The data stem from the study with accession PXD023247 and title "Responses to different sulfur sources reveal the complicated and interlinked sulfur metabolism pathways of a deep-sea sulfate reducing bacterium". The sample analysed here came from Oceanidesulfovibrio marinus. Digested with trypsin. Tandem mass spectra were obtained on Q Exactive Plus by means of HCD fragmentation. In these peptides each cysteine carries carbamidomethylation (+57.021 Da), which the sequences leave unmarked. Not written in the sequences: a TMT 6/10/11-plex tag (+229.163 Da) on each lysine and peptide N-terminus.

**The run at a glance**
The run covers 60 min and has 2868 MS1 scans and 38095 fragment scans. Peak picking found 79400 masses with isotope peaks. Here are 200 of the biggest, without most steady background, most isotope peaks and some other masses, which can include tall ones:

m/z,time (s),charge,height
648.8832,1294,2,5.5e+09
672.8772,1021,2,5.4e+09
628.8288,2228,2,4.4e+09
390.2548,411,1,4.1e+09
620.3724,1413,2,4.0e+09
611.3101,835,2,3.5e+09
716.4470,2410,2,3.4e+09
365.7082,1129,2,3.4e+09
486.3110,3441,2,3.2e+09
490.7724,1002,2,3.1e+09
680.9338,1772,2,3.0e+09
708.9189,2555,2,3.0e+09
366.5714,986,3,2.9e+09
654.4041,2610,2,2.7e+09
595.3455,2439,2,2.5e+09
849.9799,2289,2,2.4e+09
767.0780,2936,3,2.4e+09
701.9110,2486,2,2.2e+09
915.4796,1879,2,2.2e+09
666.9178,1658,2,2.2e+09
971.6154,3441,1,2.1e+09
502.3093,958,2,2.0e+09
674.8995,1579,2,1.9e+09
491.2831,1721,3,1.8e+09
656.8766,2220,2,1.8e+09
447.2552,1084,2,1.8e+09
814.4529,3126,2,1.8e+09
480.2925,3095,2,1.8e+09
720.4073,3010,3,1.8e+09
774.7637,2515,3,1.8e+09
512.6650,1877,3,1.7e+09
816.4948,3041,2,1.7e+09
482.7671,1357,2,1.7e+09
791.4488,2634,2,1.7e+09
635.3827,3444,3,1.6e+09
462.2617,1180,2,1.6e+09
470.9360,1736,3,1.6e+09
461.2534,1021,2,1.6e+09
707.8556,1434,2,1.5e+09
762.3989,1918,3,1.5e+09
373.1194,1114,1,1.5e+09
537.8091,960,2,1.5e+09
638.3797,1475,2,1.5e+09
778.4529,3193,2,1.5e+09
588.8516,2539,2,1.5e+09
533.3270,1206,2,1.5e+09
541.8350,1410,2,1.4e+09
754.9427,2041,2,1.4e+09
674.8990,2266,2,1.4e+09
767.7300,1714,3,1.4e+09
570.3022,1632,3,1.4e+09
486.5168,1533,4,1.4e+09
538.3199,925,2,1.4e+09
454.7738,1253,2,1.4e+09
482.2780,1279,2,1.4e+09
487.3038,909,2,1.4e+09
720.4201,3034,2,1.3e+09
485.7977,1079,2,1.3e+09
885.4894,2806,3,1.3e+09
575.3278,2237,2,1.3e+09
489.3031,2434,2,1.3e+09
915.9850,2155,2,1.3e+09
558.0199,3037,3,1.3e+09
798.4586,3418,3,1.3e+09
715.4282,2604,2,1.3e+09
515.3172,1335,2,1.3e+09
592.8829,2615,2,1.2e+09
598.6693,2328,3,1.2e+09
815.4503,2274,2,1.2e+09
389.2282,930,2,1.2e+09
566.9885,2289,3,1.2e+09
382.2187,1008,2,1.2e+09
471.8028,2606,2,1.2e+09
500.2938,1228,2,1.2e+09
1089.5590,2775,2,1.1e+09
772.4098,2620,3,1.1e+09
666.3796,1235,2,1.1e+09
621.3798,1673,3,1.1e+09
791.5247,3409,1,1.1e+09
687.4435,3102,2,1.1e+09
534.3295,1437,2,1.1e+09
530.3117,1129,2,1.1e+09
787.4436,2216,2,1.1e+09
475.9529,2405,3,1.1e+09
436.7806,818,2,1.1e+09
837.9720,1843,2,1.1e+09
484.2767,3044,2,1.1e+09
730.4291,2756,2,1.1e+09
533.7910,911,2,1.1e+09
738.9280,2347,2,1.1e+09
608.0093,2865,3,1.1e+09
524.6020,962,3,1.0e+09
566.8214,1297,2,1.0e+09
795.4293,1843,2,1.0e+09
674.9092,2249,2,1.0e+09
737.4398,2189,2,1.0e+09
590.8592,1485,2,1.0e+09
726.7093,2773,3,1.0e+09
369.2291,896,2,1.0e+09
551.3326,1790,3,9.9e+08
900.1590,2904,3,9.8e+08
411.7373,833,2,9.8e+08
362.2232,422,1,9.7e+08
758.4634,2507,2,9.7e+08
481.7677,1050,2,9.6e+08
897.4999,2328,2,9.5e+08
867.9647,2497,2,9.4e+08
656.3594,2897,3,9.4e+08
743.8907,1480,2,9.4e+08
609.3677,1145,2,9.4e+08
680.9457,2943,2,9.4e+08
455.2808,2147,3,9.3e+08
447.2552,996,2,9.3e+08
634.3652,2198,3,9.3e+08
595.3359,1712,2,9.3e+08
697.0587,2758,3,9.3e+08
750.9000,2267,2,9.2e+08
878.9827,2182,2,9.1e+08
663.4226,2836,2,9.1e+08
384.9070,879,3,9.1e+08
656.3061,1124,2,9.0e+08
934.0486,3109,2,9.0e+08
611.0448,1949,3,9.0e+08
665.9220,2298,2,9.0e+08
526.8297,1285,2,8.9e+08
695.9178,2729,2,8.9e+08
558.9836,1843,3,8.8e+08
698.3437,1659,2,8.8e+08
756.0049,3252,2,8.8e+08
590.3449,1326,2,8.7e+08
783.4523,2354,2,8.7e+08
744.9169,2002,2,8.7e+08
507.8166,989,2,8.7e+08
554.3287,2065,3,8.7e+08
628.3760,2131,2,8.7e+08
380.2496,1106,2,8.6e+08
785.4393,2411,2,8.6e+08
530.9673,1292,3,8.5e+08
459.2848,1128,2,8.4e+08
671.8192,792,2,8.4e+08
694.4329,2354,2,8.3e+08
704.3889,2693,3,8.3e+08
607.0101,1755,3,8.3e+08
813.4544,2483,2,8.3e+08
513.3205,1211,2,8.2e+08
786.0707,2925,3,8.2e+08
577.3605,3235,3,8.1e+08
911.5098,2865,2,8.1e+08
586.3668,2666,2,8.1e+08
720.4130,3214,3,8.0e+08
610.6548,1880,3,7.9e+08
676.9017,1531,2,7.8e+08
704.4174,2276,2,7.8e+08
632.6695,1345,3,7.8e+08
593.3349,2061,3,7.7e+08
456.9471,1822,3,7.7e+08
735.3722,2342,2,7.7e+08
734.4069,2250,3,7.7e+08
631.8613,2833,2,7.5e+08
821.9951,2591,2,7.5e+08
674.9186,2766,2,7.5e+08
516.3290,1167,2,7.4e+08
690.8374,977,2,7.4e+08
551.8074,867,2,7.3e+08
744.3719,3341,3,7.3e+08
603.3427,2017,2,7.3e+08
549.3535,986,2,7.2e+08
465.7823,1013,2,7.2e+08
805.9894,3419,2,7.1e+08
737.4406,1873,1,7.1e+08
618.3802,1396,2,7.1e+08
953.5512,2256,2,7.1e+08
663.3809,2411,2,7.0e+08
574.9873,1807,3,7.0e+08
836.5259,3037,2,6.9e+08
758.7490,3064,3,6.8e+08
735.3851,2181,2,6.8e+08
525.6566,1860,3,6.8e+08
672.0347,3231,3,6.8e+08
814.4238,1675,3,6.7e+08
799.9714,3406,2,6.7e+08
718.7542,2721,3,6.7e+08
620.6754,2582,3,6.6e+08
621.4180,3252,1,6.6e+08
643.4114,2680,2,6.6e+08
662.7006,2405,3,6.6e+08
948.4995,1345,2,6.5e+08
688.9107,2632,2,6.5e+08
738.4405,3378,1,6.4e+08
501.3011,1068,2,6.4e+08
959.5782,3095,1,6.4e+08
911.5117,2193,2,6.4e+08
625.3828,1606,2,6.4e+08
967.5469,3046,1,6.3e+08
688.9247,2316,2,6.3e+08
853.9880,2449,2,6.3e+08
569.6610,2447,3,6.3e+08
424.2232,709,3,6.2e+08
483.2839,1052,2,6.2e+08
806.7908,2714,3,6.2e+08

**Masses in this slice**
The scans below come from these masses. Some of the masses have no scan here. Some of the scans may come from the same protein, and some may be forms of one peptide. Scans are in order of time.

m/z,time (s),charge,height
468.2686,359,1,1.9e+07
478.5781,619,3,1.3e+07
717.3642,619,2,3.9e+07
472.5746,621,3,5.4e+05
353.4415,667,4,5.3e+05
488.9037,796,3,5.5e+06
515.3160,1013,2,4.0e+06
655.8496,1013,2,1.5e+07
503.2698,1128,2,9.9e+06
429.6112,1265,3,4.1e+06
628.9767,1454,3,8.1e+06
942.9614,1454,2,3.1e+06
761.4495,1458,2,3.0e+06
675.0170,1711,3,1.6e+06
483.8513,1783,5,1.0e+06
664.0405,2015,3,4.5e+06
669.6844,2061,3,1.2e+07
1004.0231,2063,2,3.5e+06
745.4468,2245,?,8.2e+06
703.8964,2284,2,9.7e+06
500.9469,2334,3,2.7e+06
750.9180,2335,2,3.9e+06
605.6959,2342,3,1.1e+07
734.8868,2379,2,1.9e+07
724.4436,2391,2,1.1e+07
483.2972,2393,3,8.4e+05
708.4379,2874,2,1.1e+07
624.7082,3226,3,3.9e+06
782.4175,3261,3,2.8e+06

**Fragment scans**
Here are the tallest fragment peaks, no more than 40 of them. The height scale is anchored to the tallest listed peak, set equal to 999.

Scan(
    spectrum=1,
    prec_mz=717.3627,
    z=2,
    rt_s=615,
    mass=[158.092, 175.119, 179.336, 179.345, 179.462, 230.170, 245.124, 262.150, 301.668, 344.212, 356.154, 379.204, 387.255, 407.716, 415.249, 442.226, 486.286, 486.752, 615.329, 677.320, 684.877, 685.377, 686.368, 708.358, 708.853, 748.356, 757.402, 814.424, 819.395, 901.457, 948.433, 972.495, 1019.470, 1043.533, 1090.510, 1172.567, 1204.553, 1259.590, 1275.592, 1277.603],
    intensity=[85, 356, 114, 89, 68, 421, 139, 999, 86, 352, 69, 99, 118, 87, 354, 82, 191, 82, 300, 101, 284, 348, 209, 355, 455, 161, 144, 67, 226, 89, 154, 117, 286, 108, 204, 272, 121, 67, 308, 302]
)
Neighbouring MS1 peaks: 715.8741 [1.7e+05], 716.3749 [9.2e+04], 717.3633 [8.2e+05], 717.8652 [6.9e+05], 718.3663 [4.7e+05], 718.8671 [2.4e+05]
Best match: NAAEAAGSAAESR
Confidence: confident
Alternative assignments: none in contention
Source protein: Bacteriohemerythrin (E8L03_16190, A0ABX6NL59)
Marked peaks:
158.092	y1-NH3
175.119	y1
230.170	tag ion
245.124	y2-NH3
262.150	y2
344.212	b1
387.255	a2
415.249	b2
486.286	b3
615.329	b4
677.320	y7
686.368	b5
708.358	p-H2O 2+
708.853	p-NH3 2+
748.356	y8
757.402	b6
814.424	b7
819.395	y9
901.457	b8
948.433	y10
972.495	b9
1019.470	y11
1043.533	b10
1090.510	y12
1172.567	b11

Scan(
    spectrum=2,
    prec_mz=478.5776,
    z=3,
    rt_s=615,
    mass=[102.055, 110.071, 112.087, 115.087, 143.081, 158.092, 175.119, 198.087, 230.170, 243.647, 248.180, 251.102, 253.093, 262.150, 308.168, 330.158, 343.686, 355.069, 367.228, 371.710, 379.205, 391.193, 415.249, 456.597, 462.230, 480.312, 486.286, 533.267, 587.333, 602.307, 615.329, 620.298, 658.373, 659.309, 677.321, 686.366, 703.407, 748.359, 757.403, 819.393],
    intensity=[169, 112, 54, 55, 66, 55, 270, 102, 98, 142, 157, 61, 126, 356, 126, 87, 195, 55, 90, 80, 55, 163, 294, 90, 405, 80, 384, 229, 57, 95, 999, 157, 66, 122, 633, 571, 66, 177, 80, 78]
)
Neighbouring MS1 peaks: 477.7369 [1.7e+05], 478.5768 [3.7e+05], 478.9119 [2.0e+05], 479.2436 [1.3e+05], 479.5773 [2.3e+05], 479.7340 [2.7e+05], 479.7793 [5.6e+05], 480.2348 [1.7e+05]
Same neutral mass as scan 1, at another charge and at about the same time. Shared peaks include scan 1's b4, b5, b6, y1, y2, y7, y8 and y9.
Best match: NAAEAAGSAAESR
Confidence: confident
Alternative assignments: none in contention
Source protein: Bacteriohemerythrin (E8L03_16190, A0ABX6NL59)
Marked peaks:
102.055	Imm-E
112.087	Imm-R-NH3
115.087	internal-AA-CO
143.081	internal-AA
158.092	y1-NH3
175.119	y1
230.170	tag ion
262.150	y2
330.158	y7-H2O 2+
391.193	y3
415.249	b2
462.230	y4
486.286	b3
533.267	y5
587.333	a4
615.329	b4
620.298	y6
658.373	a5
659.309	y7-H2O
677.321	y7
686.366	b5
748.359	y8
757.403	b6
819.393	y9

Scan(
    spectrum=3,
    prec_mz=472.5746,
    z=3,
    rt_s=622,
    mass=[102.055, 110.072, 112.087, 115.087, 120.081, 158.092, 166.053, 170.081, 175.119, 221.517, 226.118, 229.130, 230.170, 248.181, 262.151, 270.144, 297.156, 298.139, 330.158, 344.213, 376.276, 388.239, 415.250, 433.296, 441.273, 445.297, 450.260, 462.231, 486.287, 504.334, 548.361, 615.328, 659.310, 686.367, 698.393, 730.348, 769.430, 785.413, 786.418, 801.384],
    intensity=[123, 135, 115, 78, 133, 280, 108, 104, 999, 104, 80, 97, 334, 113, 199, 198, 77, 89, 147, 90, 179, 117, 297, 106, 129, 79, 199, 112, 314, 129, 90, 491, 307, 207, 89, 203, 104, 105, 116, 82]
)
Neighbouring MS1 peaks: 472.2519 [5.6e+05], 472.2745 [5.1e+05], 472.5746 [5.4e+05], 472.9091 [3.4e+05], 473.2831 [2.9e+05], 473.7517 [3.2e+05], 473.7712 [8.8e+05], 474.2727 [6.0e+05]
Compared with scan 1, this peptide measures about 18.01 Da lighter. Recurring here: scan 1's b1, b2, b3, b4, b5, y1 and y2. Moved by the same mass: scan 1's y7 to 659.310, y8 to 730.348, y9 to 801.384.
Best match: NAAEAAGS[-18.0106]AAESR
Confidence: leaning
Alternative assignments: none in contention
Source protein: Bacteriohemerythrin (E8L03_16190, A0ABX6NL59), if the peptide is right
Marked peaks:
102.055	Imm-E
112.087	Imm-R-NH3
158.092	y1-NH3
175.119	y1
230.170	tag ion
262.151	y2
330.158	y7 2+
344.213	b1
415.250	b2
462.231	y4
486.287	b3
615.328	b4
659.310	y7
686.367	b5
730.348	y8
801.384	y9

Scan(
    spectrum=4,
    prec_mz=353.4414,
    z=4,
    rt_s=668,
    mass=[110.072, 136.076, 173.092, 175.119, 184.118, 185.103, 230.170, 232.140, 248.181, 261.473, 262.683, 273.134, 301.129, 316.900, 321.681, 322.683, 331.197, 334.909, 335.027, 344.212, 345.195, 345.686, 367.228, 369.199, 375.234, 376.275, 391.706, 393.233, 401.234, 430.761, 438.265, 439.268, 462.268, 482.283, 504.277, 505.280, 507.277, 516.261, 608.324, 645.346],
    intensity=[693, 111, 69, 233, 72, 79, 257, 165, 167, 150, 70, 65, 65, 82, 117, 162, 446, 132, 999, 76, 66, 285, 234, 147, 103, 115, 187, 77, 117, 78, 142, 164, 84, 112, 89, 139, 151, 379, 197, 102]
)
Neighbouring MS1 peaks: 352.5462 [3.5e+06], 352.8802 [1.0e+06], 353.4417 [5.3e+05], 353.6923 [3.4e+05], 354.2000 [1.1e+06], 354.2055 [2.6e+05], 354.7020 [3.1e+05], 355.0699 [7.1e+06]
Best match: NGDIHYIHGR
Confidence: confident
Alternative assignments: none in contention
Source protein: protein-glutamate O-methyltransferase (E8L03_18395, A0ABX6NM43)
Marked peaks:
110.072	Imm-H
136.076	Imm-Y
175.119	y1
185.103	y3 2+
230.170	tag ion
232.140	y2
261.473	y6 3+
344.212	b1
369.199	y3
391.706	y6 2+
401.234	b2
482.283	y4
516.261	b3
645.346	y5

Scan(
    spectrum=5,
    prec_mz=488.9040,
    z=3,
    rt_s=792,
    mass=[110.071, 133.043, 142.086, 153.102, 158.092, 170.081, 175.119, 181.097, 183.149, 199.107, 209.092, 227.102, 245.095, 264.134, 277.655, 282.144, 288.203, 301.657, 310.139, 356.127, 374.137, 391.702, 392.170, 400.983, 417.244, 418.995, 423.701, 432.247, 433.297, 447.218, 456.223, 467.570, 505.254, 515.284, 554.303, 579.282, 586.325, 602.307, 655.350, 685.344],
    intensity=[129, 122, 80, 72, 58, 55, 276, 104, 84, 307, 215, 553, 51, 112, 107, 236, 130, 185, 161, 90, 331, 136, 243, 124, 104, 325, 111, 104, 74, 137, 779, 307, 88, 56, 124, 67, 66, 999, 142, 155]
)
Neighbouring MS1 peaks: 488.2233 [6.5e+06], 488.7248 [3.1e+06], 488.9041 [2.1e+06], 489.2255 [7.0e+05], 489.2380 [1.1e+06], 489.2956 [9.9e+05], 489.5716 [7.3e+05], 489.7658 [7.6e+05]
Best match: AMM[+15.9949]ACTHELR
Confidence: fairly confident
Alternative assignments: none in contention
Source protein: Fic family protein (E8L03_10890, A0ABX6NKT3)
Marked peaks:
110.071	Imm-H
133.043	Imm-C(cam)
158.092	y1-NH3
175.119	y1
277.655	y4 2+
288.203	y2
417.244	y3
432.247	b2
467.570	p-CH4SO 3+
515.284	b3-CH4SO
554.303	y4
579.282	b3
586.325	b4-CH4SO
655.350	y5

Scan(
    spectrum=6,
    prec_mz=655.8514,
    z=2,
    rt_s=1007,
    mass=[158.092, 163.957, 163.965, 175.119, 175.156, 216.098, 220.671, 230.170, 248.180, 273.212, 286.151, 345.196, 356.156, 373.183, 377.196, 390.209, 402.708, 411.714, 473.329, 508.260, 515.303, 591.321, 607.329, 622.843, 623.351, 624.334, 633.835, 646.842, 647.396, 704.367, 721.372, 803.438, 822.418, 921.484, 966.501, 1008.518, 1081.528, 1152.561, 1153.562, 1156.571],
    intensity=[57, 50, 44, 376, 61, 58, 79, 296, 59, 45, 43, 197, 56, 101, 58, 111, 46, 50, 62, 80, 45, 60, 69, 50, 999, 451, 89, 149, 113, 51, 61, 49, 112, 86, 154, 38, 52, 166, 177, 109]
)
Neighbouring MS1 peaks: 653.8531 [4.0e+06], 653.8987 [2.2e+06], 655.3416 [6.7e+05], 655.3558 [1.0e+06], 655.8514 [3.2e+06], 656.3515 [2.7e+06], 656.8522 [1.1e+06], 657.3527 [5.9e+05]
Best match: DYVNTVSQR
Confidence: confident
Alternative assignments: none in contention
Source protein: protein-glutamate O-methyltransferase (E8L03_18395, A0ABX6NM43)
Marked peaks:
158.092	y1-NH3
175.119	y1
230.170	tag ion
286.151	y2-NH3
345.196	b1
373.183	y3-NH3
390.209	y3
508.260	b2
607.329	b3
646.842	p-H2O 2+
704.367	y6
721.372	b4
803.438	y7
822.418	b5
921.484	b6
966.501	y8
1008.518	b7

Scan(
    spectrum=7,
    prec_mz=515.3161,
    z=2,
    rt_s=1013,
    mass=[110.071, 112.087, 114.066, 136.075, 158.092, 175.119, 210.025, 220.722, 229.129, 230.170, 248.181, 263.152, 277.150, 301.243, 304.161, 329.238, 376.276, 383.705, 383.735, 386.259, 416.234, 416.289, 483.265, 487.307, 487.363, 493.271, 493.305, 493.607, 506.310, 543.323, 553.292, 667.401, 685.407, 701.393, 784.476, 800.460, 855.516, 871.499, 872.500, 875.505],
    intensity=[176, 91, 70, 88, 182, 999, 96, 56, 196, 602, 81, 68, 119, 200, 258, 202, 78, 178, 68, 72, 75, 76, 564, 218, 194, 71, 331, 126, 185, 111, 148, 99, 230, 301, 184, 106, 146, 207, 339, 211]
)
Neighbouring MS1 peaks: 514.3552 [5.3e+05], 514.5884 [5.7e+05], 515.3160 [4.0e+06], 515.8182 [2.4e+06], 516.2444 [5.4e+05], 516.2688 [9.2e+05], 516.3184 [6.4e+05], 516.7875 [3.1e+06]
Best match: VGTPTVAR
Confidence: confident
Alternative assignments: none in contention
Source protein: ABC transporter substrate-binding protein (E8L03_19960, A0ABX6NLX7)
Marked peaks:
112.087	Imm-R-NH3
158.092	y1-NH3
175.119	y1
229.129	y2-NH3
230.170	tag ion
301.243	a1
329.238	b1
386.259	b2
487.307	b3
506.310	p-H2O 2+
543.323	y5
667.401	b5-H2O
685.407	b5
701.393	y7
784.476	b6
855.516	b7

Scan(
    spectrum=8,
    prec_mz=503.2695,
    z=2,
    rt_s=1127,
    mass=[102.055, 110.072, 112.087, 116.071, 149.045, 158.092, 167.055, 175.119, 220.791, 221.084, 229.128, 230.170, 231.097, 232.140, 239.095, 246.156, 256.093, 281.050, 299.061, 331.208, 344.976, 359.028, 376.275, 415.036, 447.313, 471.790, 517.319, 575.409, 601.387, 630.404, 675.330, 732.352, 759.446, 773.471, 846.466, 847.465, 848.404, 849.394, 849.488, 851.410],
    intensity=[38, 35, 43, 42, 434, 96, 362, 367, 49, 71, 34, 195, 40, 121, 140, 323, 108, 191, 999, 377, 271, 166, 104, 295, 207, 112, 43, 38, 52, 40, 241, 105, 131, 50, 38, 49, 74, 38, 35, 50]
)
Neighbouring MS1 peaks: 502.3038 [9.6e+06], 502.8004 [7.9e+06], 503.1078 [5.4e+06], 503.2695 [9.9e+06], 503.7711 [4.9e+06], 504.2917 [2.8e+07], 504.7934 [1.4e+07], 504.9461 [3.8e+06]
Best match: SGWDGVR
Confidence: fairly confident
Alternative assignments: none in contention
Source protein: ABC transporter substrate-binding protein (E8L03_19960, A0ABX6NLX7)
Marked peaks:
112.087	Imm-R-NH3
158.092	y1-NH3
175.119	y1
230.170	tag ion
331.208	y3
675.330	b4
732.352	b5

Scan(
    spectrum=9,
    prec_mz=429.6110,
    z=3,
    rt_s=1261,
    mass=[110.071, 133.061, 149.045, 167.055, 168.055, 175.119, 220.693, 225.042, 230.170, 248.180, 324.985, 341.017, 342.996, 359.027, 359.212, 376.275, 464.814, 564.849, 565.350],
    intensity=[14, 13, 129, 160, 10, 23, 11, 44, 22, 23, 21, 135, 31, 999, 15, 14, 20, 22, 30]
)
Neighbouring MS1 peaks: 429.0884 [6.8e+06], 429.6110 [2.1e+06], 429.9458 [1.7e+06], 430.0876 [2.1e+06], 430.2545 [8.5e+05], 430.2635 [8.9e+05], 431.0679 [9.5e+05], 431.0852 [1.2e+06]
Best match: VELKPSR
Confidence: fairly confident
Alternative assignments: none in contention
Source protein: protein-glutamate O-methyltransferase (E8L03_18395, A0ABX6NM43)
Marked peaks:
175.119	y1
230.170	tag ion
464.814	b4 2+

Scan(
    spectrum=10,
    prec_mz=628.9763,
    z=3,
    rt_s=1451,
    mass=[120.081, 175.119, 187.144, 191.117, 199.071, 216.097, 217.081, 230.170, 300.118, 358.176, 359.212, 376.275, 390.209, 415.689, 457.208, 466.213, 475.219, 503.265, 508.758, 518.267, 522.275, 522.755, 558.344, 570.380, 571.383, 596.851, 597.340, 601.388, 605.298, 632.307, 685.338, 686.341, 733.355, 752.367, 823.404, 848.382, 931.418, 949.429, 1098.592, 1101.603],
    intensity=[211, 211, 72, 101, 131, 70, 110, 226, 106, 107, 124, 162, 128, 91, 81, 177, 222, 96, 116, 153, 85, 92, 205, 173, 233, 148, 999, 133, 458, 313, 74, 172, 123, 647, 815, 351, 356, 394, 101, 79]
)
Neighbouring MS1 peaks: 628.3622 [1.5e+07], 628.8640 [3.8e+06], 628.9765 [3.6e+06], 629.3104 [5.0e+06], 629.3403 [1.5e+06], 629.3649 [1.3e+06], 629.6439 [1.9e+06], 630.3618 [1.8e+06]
Best match: DASETDTIAFSQSQR
Confidence: confident
Alternative assignments: none in contention
Source protein: protein-glutamate O-methyltransferase (E8L03_18395, A0ABX6NM43)
Marked peaks:
120.081	Imm-F
175.119	y1
199.071	internal-SE-H2O
216.097	internal-SQ
217.081	internal-SE
230.170	tag ion
390.209	y3
503.265	b3
518.267	y4
605.298	y5
632.307	b4
733.355	b5
752.367	y6
823.404	y7
848.382	b6
931.418	b7-H2O
949.429	b7

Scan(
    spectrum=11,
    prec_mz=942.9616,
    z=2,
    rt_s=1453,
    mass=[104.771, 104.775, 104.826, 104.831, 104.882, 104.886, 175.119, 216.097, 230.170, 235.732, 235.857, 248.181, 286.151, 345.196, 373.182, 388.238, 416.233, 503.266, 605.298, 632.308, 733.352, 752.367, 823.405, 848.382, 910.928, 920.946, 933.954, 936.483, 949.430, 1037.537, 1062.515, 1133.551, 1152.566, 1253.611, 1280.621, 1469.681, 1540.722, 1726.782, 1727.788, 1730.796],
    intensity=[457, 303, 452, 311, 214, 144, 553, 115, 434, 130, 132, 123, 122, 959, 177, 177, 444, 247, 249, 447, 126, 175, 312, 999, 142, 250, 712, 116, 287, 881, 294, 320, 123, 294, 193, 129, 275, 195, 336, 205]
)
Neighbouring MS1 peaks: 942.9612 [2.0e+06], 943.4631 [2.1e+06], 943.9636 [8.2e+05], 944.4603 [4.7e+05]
Same neutral mass as scan 10, at another charge and at about the same time. Recurring here: that scan's b4, b5, b6, b7, y1, y5, y6 and y7.
Best match: DASETDTIAFSQSQR
Confidence: confident
Alternative assignments: none in contention
Source protein: protein-glutamate O-methyltransferase (E8L03_18395, A0ABX6NM43)
Marked peaks:
175.119	y1
216.097	internal-SQ
230.170	tag ion
286.151	y2-NH3
345.196	b1
373.182	y3-NH3
388.238	a2
416.233	b2
503.266	b3
605.298	y5
632.308	b4
733.352	b5
752.367	y6
823.405	y7
848.382	b6
933.954	p-H2O 2+
936.483	y8
949.430	b7
1037.537	y9
1062.515	b8
1133.551	b9
1152.566	y10
1253.611	y11
1280.621	b10
1469.681	y13
1540.722	y14

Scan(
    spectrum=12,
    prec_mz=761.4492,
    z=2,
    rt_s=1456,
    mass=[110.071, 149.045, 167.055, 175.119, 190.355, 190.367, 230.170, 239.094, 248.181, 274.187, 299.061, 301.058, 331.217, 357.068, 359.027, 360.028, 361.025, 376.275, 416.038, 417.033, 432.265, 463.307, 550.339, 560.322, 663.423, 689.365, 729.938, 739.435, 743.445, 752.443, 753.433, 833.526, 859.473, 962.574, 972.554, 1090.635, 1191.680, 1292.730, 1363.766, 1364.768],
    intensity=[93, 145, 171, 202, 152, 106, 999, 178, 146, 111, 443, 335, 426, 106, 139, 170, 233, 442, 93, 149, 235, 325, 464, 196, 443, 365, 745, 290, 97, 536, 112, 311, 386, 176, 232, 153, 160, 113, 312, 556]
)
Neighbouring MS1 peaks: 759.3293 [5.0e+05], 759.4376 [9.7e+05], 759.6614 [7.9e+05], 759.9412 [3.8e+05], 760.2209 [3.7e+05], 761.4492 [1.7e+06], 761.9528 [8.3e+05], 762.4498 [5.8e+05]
Best match: TTQEAVLSSK
Confidence: confident
Alternative assignments: none in contention
Source protein: Fic family protein (E8L03_10890, A0ABX6NKT3)
Marked peaks:
230.170	tag ion
331.217	b1
376.275	y1
432.265	b2
463.307	y2
550.339	y3
560.322	b3
663.423	y4
689.365	b4
752.443	p-H2O 2+
833.526	y6
859.473	b6
962.574	y7
972.554	b7
1090.635	y8
1191.680	y9

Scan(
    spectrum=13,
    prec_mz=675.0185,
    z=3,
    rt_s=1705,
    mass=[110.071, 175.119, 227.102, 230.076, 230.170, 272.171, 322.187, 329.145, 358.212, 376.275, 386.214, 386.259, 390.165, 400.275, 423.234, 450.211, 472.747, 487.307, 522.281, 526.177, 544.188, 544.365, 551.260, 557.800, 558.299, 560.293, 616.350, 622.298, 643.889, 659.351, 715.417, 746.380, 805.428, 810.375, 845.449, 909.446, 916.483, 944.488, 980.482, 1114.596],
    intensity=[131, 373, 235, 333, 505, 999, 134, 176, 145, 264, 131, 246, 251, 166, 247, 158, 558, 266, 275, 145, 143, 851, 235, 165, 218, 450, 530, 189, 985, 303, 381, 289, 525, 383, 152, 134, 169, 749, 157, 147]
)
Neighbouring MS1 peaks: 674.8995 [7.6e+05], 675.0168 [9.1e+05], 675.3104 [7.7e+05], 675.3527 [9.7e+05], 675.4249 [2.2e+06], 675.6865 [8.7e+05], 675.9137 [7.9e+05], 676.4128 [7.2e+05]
Best match: AVSEVNDVAVSTATGM[+15.9949]AR
Confidence: confident
Alternative assignments: none in contention
Source protein: Bacteriohemerythrin (E8L03_16190, A0ABX6NL59)
Marked peaks:
175.119	y1
230.170	tag ion
329.145	internal-VND
386.214	y4-CH4SO
400.275	b2
450.211	y4
487.307	b3
551.260	y5
558.299	y6-CH4SO
616.350	b4
622.298	y6
659.351	y7-CH4SO
715.417	b5
746.380	y8-CH4SO
810.375	y8
845.449	y9-CH4SO
909.446	y9
916.483	y10-CH4SO
944.488	b7
980.482	y10
1114.596	b9

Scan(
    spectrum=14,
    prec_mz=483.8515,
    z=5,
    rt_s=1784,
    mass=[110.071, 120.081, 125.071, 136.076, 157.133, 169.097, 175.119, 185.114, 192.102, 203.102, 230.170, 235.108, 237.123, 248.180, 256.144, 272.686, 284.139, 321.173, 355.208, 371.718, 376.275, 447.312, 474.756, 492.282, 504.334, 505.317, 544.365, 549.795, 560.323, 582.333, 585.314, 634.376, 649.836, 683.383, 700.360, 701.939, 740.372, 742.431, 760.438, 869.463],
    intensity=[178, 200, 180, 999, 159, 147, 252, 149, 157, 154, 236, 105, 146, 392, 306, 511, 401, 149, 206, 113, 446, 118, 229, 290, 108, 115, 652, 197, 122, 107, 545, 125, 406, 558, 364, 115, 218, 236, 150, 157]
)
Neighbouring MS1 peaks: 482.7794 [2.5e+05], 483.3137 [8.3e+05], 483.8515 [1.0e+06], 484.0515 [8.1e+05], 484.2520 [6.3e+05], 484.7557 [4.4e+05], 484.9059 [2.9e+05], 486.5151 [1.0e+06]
Best match: none found

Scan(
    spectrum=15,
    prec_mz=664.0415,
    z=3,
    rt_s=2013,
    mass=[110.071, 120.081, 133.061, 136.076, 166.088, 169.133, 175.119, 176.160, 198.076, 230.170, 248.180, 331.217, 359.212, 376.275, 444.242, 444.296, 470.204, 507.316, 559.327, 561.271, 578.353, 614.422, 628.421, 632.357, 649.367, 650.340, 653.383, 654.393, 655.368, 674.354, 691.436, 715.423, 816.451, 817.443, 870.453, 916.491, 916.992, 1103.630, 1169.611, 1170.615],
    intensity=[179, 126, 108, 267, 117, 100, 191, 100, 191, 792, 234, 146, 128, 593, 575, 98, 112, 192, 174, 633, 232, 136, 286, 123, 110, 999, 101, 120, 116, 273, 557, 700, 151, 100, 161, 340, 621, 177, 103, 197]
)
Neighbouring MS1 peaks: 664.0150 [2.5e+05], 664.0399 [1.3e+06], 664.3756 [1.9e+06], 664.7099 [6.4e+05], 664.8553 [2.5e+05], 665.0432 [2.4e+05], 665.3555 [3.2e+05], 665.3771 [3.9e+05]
Best match: ESDLGRPVTDIAMK
Confidence: confident
Alternative assignments: none in contention
Source protein: protein-glutamate O-methyltransferase (E8L03_18395, A0ABX6NM43)
Marked peaks:
230.170	tag ion
331.217	a1
359.212	b1
376.275	y1
444.242	b6 2+
507.316	y2
561.271	b3
578.353	y3
650.340	b10 2+
674.354	b4
691.436	y4
715.423	y11 2+
816.451	y13 2+
870.453	b6-NH3
1103.630	y8

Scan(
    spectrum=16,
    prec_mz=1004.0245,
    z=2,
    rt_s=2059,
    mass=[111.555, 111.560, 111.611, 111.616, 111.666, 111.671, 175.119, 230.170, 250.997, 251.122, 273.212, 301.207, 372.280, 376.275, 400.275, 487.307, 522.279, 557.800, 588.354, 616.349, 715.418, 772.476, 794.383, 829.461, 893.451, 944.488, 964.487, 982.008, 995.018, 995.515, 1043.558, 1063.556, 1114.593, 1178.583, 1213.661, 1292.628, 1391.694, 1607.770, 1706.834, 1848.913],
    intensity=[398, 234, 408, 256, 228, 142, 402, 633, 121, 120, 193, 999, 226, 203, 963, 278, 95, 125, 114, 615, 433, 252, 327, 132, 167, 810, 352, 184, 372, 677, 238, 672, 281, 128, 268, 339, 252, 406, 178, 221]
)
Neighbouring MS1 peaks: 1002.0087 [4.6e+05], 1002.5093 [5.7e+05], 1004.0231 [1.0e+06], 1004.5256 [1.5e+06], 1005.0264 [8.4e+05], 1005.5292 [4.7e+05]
Against scan 13, this peptide measures about 16.00 Da lighter. Recurring here: scan 13's b2, b3, b4, b5, b7, b9 and y1. Shifted by that mass: that scan's y8 to 794.383, y9 to 893.451, y10 to 964.487.
Best match: AVSEVNDVAVSTATGMAR
Confidence: confident
Alternative assignments: none in contention
Source protein: Bacteriohemerythrin (E8L03_16190, A0ABX6NL59)
Marked peaks:
175.119	y1
230.170	tag ion
273.212	a1
301.207	b1
372.280	a2
400.275	b2
487.307	b3
588.354	a4
616.349	b4
715.418	b5
794.383	y8
829.461	b6
893.451	y9
944.488	b7
964.487	y10
995.018	p-H2O 2+
995.515	p-NH3 2+
1043.558	b8
1063.556	y11
1114.593	b9
1178.583	y12
1213.661	b10
1292.628	y13
1391.694	y14
1607.770	y16
1706.834	y17

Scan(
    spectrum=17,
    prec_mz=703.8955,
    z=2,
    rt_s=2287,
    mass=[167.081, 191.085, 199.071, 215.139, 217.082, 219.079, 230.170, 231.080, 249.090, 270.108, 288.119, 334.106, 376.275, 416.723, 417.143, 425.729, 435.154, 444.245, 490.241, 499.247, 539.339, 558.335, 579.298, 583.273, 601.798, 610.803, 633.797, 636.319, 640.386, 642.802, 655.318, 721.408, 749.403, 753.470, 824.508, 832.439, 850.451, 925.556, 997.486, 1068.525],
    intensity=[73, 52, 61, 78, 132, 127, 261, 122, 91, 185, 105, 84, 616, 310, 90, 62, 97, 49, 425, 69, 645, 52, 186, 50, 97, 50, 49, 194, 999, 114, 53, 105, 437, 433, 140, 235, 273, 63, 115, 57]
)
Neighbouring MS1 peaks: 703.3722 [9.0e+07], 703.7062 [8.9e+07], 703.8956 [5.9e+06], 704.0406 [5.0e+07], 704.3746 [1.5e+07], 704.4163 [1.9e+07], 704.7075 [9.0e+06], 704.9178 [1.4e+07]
Best match: ELVYDALAQR
Confidence: tentative
Alternative assignments: none in contention
Source protein: Xanthine dehydrogenase accessory factor (DQK91_14285, A0A6P1ZFK8), if the peptide is right
Marked peaks:
230.170	tag ion
558.335	y5
Likely co-fragmented peptide: YADGLTM[+15.9949]ADTAITYK, charge 3, m/z 703.37; its peaks: y1 376.275, y2 539.339, b3 579.298, b4 636.319, y3 640.386, b5 749.403, y4 753.470, y5 824.508, b6 850.451, y6 925.556, b7 997.486, b8 1068.525

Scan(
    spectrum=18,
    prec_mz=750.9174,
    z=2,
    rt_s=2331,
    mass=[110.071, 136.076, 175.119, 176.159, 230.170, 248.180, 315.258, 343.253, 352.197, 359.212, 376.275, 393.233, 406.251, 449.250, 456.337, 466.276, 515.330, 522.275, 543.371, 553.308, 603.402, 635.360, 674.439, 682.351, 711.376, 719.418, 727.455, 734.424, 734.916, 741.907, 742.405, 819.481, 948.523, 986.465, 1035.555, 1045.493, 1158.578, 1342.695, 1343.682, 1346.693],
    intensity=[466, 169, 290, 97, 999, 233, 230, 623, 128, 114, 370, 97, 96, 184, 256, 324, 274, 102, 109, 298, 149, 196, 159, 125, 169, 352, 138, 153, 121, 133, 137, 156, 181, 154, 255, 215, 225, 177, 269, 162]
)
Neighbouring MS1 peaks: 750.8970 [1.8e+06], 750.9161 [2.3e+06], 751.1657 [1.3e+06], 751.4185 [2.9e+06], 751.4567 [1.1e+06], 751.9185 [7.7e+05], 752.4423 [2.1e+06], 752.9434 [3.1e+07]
Best match: LISFEESPPPR
Confidence: confident
Alternative assignments: none in contention
Source protein: protein-glutamate O-methyltransferase (E8L03_18395, A0ABX6NM43)
Marked peaks:
175.119	y1
230.170	tag ion
315.258	a1
343.253	b1
352.197	y3-NH3
449.250	y4-NH3
456.337	b2
466.276	y4
543.371	b3
553.308	y5
682.351	y6
741.907	p-H2O 2+
742.405	p-NH3 2+
819.481	b5
948.523	b6
1035.555	b7
1045.493	y9
1158.578	y10

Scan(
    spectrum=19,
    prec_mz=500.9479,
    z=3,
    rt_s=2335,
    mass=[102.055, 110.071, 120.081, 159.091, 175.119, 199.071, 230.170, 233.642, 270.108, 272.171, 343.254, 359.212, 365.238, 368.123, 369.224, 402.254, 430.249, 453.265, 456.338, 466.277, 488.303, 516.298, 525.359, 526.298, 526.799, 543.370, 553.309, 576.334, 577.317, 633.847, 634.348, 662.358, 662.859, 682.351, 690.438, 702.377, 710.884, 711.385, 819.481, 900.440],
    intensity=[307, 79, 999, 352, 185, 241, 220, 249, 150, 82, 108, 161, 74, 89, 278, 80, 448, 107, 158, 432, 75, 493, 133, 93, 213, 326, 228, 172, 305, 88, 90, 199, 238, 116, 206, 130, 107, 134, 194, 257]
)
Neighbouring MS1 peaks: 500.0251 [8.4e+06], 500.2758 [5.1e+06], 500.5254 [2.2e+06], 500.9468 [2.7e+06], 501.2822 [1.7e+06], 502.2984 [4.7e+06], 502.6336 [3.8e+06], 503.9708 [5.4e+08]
Same neutral mass as scan 18, at another charge and at about the same time. Recurring here: that scan's b1, b2, b3, b5, y1, y4, y5 and y6.
Best match: LISFEESPPPR
Confidence: confident
Alternative assignments: none in contention
Source protein: protein-glutamate O-methyltransferase (E8L03_18395, A0ABX6NM43)
Marked peaks:
102.055	Imm-E
120.081	Imm-F
175.119	y1
230.170	tag ion
233.642	y4 2+
272.171	y2
343.254	b1
369.224	y3
456.338	b2
466.277	y4
525.359	b3-H2O
543.370	b3
553.309	y5
682.351	y6
690.438	b4
819.481	b5

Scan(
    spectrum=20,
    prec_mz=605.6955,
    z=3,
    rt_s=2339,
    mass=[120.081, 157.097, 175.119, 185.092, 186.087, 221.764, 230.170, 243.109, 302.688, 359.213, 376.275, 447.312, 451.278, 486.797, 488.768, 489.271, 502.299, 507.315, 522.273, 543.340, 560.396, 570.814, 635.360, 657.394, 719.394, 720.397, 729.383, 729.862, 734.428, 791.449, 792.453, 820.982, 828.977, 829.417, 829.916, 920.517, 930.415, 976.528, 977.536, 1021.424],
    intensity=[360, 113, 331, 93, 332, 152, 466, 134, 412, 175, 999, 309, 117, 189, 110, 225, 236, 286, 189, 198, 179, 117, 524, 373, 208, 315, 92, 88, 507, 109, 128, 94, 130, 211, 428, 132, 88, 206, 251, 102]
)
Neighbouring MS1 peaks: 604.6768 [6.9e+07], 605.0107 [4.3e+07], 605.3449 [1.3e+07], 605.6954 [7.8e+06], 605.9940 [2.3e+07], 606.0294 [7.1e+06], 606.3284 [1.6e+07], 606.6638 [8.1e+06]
Best match: KANEAIIDVLDR
Confidence: fairly confident
Alternative assignments: none in contention
Source protein: Bacteriohemerythrin (E8L03_16190, A0ABX6NL59)
Marked peaks:
175.119	y1
230.170	tag ion
451.278	b4 2+
486.797	b5 2+
502.299	y4
543.340	b6 2+
657.394	b8 2+
820.982	b11 2+

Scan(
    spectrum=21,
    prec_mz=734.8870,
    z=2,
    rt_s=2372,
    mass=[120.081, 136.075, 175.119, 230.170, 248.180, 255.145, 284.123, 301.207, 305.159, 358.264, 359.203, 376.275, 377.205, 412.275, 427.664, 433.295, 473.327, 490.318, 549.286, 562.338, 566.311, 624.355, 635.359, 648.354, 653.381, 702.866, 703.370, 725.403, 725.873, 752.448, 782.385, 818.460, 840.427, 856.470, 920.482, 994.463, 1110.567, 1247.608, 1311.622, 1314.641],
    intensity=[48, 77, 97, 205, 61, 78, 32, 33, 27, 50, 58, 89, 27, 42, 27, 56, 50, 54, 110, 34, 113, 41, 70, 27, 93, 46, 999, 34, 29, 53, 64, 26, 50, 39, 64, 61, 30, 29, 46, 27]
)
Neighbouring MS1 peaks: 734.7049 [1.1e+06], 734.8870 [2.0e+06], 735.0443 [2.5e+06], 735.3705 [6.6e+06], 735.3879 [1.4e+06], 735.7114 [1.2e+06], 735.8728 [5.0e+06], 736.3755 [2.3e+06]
Best match: GFDVLGYESPR
Confidence: confident
Alternative assignments: none in contention
Source protein: ABC transporter substrate-binding protein (E8L03_19960, A0ABX6NLX7)
Marked peaks:
120.081	Imm-F
136.075	Imm-Y
175.119	y1
230.170	tag ion
255.145	y2-NH3
359.203	y3
549.286	b3
648.354	b4
725.873	p-H2O 2+
818.460	b6
920.482	y8
1110.567	b8

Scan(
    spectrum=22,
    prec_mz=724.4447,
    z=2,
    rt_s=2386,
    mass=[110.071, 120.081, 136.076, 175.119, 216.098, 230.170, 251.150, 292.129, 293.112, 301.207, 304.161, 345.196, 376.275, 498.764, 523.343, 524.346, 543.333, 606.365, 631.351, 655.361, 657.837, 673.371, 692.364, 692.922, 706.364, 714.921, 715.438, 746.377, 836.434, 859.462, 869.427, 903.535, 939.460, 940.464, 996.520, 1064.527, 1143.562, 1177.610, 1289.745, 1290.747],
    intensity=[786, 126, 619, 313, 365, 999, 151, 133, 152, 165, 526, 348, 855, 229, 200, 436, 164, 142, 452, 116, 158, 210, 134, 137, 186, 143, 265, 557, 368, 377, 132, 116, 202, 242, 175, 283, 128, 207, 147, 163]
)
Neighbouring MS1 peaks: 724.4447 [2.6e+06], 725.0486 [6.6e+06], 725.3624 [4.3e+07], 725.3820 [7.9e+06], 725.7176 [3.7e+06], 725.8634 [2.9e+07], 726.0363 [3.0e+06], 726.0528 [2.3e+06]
Best match: ALESLVTEK
Confidence: fairly confident
Alternative assignments: none in contention
Source protein: protein-glutamate O-methyltransferase (E8L03_18395, A0ABX6NM43)
Marked peaks:
230.170	tag ion
301.207	b1
376.275	y1
543.333	b3
606.365	y3
715.438	p-H2O 2+

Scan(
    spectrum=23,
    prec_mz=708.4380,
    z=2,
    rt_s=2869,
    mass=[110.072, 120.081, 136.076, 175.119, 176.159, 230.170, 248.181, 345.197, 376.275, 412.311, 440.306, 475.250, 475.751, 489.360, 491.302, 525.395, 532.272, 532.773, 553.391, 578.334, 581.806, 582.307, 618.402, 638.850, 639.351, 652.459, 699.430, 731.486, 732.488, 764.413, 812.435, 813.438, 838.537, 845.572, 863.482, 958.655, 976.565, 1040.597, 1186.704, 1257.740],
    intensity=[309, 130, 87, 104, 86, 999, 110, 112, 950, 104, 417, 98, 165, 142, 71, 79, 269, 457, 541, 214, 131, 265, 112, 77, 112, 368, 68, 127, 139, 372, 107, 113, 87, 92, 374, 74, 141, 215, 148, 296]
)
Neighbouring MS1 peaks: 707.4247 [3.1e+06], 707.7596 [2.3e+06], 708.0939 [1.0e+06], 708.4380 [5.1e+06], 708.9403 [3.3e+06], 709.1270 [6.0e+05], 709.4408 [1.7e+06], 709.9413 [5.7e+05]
Best match: PLIVWSDK
Confidence: confident
Alternative assignments: none in contention
Source protein: Bacteriohemerythrin (E8L03_16190, A0ABX6NL59)
Marked peaks:
230.170	tag ion
376.275	y1
412.311	a2
440.306	b2
491.302	y2
525.395	a3
553.391	b3
578.334	y3
652.459	b4
699.430	p-H2O 2+
764.413	y4
838.537	b5
863.482	y5
976.565	y6
1040.597	b7

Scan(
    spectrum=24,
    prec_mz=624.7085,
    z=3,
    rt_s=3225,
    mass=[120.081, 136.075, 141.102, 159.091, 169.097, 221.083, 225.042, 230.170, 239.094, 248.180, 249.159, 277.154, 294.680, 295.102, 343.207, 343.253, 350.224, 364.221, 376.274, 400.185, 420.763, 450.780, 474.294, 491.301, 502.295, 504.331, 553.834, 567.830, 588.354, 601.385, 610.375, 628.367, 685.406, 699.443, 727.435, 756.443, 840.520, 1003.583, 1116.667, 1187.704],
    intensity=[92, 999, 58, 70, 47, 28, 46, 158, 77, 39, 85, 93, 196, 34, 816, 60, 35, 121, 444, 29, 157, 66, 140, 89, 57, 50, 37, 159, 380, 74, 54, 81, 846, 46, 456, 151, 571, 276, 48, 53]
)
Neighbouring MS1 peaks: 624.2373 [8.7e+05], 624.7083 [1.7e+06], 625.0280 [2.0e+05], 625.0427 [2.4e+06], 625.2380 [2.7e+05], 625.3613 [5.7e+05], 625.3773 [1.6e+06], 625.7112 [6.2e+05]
Best match: IMPGVIYIAPPDK
Confidence: confident
Alternative assignments: none in contention
Source protein: protein-glutamate O-methyltransferase (E8L03_18395, A0ABX6NM43)
Marked peaks:
136.075	Imm-Y
141.102	internal-AP-CO
169.097	internal-AP
230.170	tag ion
249.159	internal-IY-CO
277.154	internal-IY
294.680	y3 2+
343.207	y4 2+
343.253	b1
376.274	y1
474.294	b2
491.301	y2
588.354	y3
628.367	b4
685.406	y4
699.443	a5
727.435	b5
756.443	y5
840.520	b6
1003.583	b7
1116.667	b8
1187.704	b9

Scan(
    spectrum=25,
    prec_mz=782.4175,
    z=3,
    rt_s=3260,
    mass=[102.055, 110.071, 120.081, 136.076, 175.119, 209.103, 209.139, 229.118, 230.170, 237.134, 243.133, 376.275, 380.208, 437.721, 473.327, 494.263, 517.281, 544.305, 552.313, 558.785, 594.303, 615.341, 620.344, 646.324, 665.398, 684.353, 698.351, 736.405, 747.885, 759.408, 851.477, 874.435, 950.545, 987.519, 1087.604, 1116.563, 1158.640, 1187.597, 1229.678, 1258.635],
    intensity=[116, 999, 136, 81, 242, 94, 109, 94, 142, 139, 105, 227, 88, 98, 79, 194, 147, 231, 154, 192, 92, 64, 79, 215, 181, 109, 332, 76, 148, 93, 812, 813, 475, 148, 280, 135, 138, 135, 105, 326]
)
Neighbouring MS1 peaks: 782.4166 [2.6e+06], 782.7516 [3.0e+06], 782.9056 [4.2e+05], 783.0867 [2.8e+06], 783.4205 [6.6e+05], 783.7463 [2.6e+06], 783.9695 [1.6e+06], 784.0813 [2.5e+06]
Best match: GVFPEN[+0.9840]IEADVSEQRLRR
Confidence: tentative
Alternative assignments: none in contention
Source protein: protein-glutamate O-methyltransferase (E8L03_18395, A0ABX6NM43), if the peptide is right
Marked peaks:
102.055	Imm-E
120.081	Imm-F
175.119	y1
230.170	tag ion
615.341	y10 2+
736.405	y12 2+
874.435	b6
987.519	b7
1116.563	b8
1158.640	y9
1187.597	b9
1229.678	y10

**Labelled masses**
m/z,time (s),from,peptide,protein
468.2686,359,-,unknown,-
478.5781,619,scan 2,NAAEAAGSAAESR,Bacteriohemerythrin (A0ABX6NL59)
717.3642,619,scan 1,NAAEAAGSAAESR,Bacteriohemerythrin (A0ABX6NL59)
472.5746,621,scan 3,NAAEAAGS[-18.0106]AAESR (uncertain),"Bacteriohemerythrin (A0ABX6NL59), if the peptide is right"
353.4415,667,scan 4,NGDIHYIHGR,protein-glutamate O-methyltransferase (A0ABX6NM43)
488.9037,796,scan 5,AMM[+15.9949]ACTHELR,Fic family protein (A0ABX6NKT3)
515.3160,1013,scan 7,VGTPTVAR,ABC transporter substrate-binding protein (A0ABX6NLX7)
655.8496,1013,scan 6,DYVNTVSQR,protein-glutamate O-methyltransferase (A0ABX6NM43)
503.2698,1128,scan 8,SGWDGVR,ABC transporter substrate-binding protein (A0ABX6NLX7)
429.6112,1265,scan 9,VELKPSR,protein-glutamate O-methyltransferase (A0ABX6NM43)
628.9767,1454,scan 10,DASETDTIAFSQSQR,protein-glutamate O-methyltransferase (A0ABX6NM43)
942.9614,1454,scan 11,DASETDTIAFSQSQR,protein-glutamate O-methyltransferase (A0ABX6NM43)
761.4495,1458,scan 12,TTQEAVLSSK,Fic family protein (A0ABX6NKT3)
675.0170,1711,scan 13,AVSEVNDVAVSTATGM[+15.9949]AR,Bacteriohemerythrin (A0ABX6NL59)
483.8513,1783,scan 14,unknown,-
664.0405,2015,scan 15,ESDLGRPVTDIAMK,protein-glutamate O-methyltransferase (A0ABX6NM43)
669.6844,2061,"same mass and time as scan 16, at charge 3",AVSEVNDVAVSTATGMAR,Bacteriohemerythrin (A0ABX6NL59)
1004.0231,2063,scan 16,AVSEVNDVAVSTATGMAR,Bacteriohemerythrin (A0ABX6NL59)
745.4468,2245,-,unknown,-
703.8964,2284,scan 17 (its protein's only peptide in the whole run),ELVYDALAQR (uncertain),"Xanthine dehydrogenase accessory factor (A0A6P1ZFK8), if the peptide is right (rests on one peptide)"
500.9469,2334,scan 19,LISFEESPPPR,protein-glutamate O-methyltransferase (A0ABX6NM43)
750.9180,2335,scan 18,LISFEESPPPR,protein-glutamate O-methyltransferase (A0ABX6NM43)
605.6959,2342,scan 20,KANEAIIDVLDR,Bacteriohemerythrin (A0ABX6NL59)
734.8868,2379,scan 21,GFDVLGYESPR,ABC transporter substrate-binding protein (A0ABX6NLX7)
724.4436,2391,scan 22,ALESLVTEK,protein-glutamate O-methyltransferase (A0ABX6NM43)
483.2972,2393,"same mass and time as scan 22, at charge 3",ALESLVTEK,protein-glutamate O-methyltransferase (A0ABX6NM43)
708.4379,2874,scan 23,PLIVWSDK,Bacteriohemerythrin (A0ABX6NL59)
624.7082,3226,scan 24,IMPGVIYIAPPDK,protein-glutamate O-methyltransferase (A0ABX6NM43)
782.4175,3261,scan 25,GVFPEN[+0.9840]IEADVSEQRLRR (only a guess),"protein-glutamate O-methyltransferase (A0ABX6NM43), if the peptide is right"

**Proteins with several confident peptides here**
- Scans 1, 2, 13, 16, 20 and 23: 4 peptides of Bacteriohemerythrin (E8L03_16190, A0ABX6NL59). These scans cover residues 167-179, 349-366, 405-412 and 442-453 of its 538 residues. Scan 3 may belong here too.
- Scans 4, 6, 9, 10, 11, 15, 18, 19, 22 and 24: 8 peptides of protein-glutamate O-methyltransferase (E8L03_18395, A0ABX6NM43). These scans cover residues 91-103, 203-226, 549-558, 634-644, 783-796, 928-936 and 946-952 of its 1007 residues. Scan 25 may belong here too.
- Scans 5 and 12: 2 peptides of Fic family protein (E8L03_10890, A0ABX6NKT3). These scans cover residues 55-64 and 104-113 of its 375 residues.
- Scans 7, 8 and 21: 3 peptides of ABC transporter substrate-binding protein (E8L03_19960, A0ABX6NLX7). These scans cover residues 120-127, 199-205 and 331-341 of its 424 residues.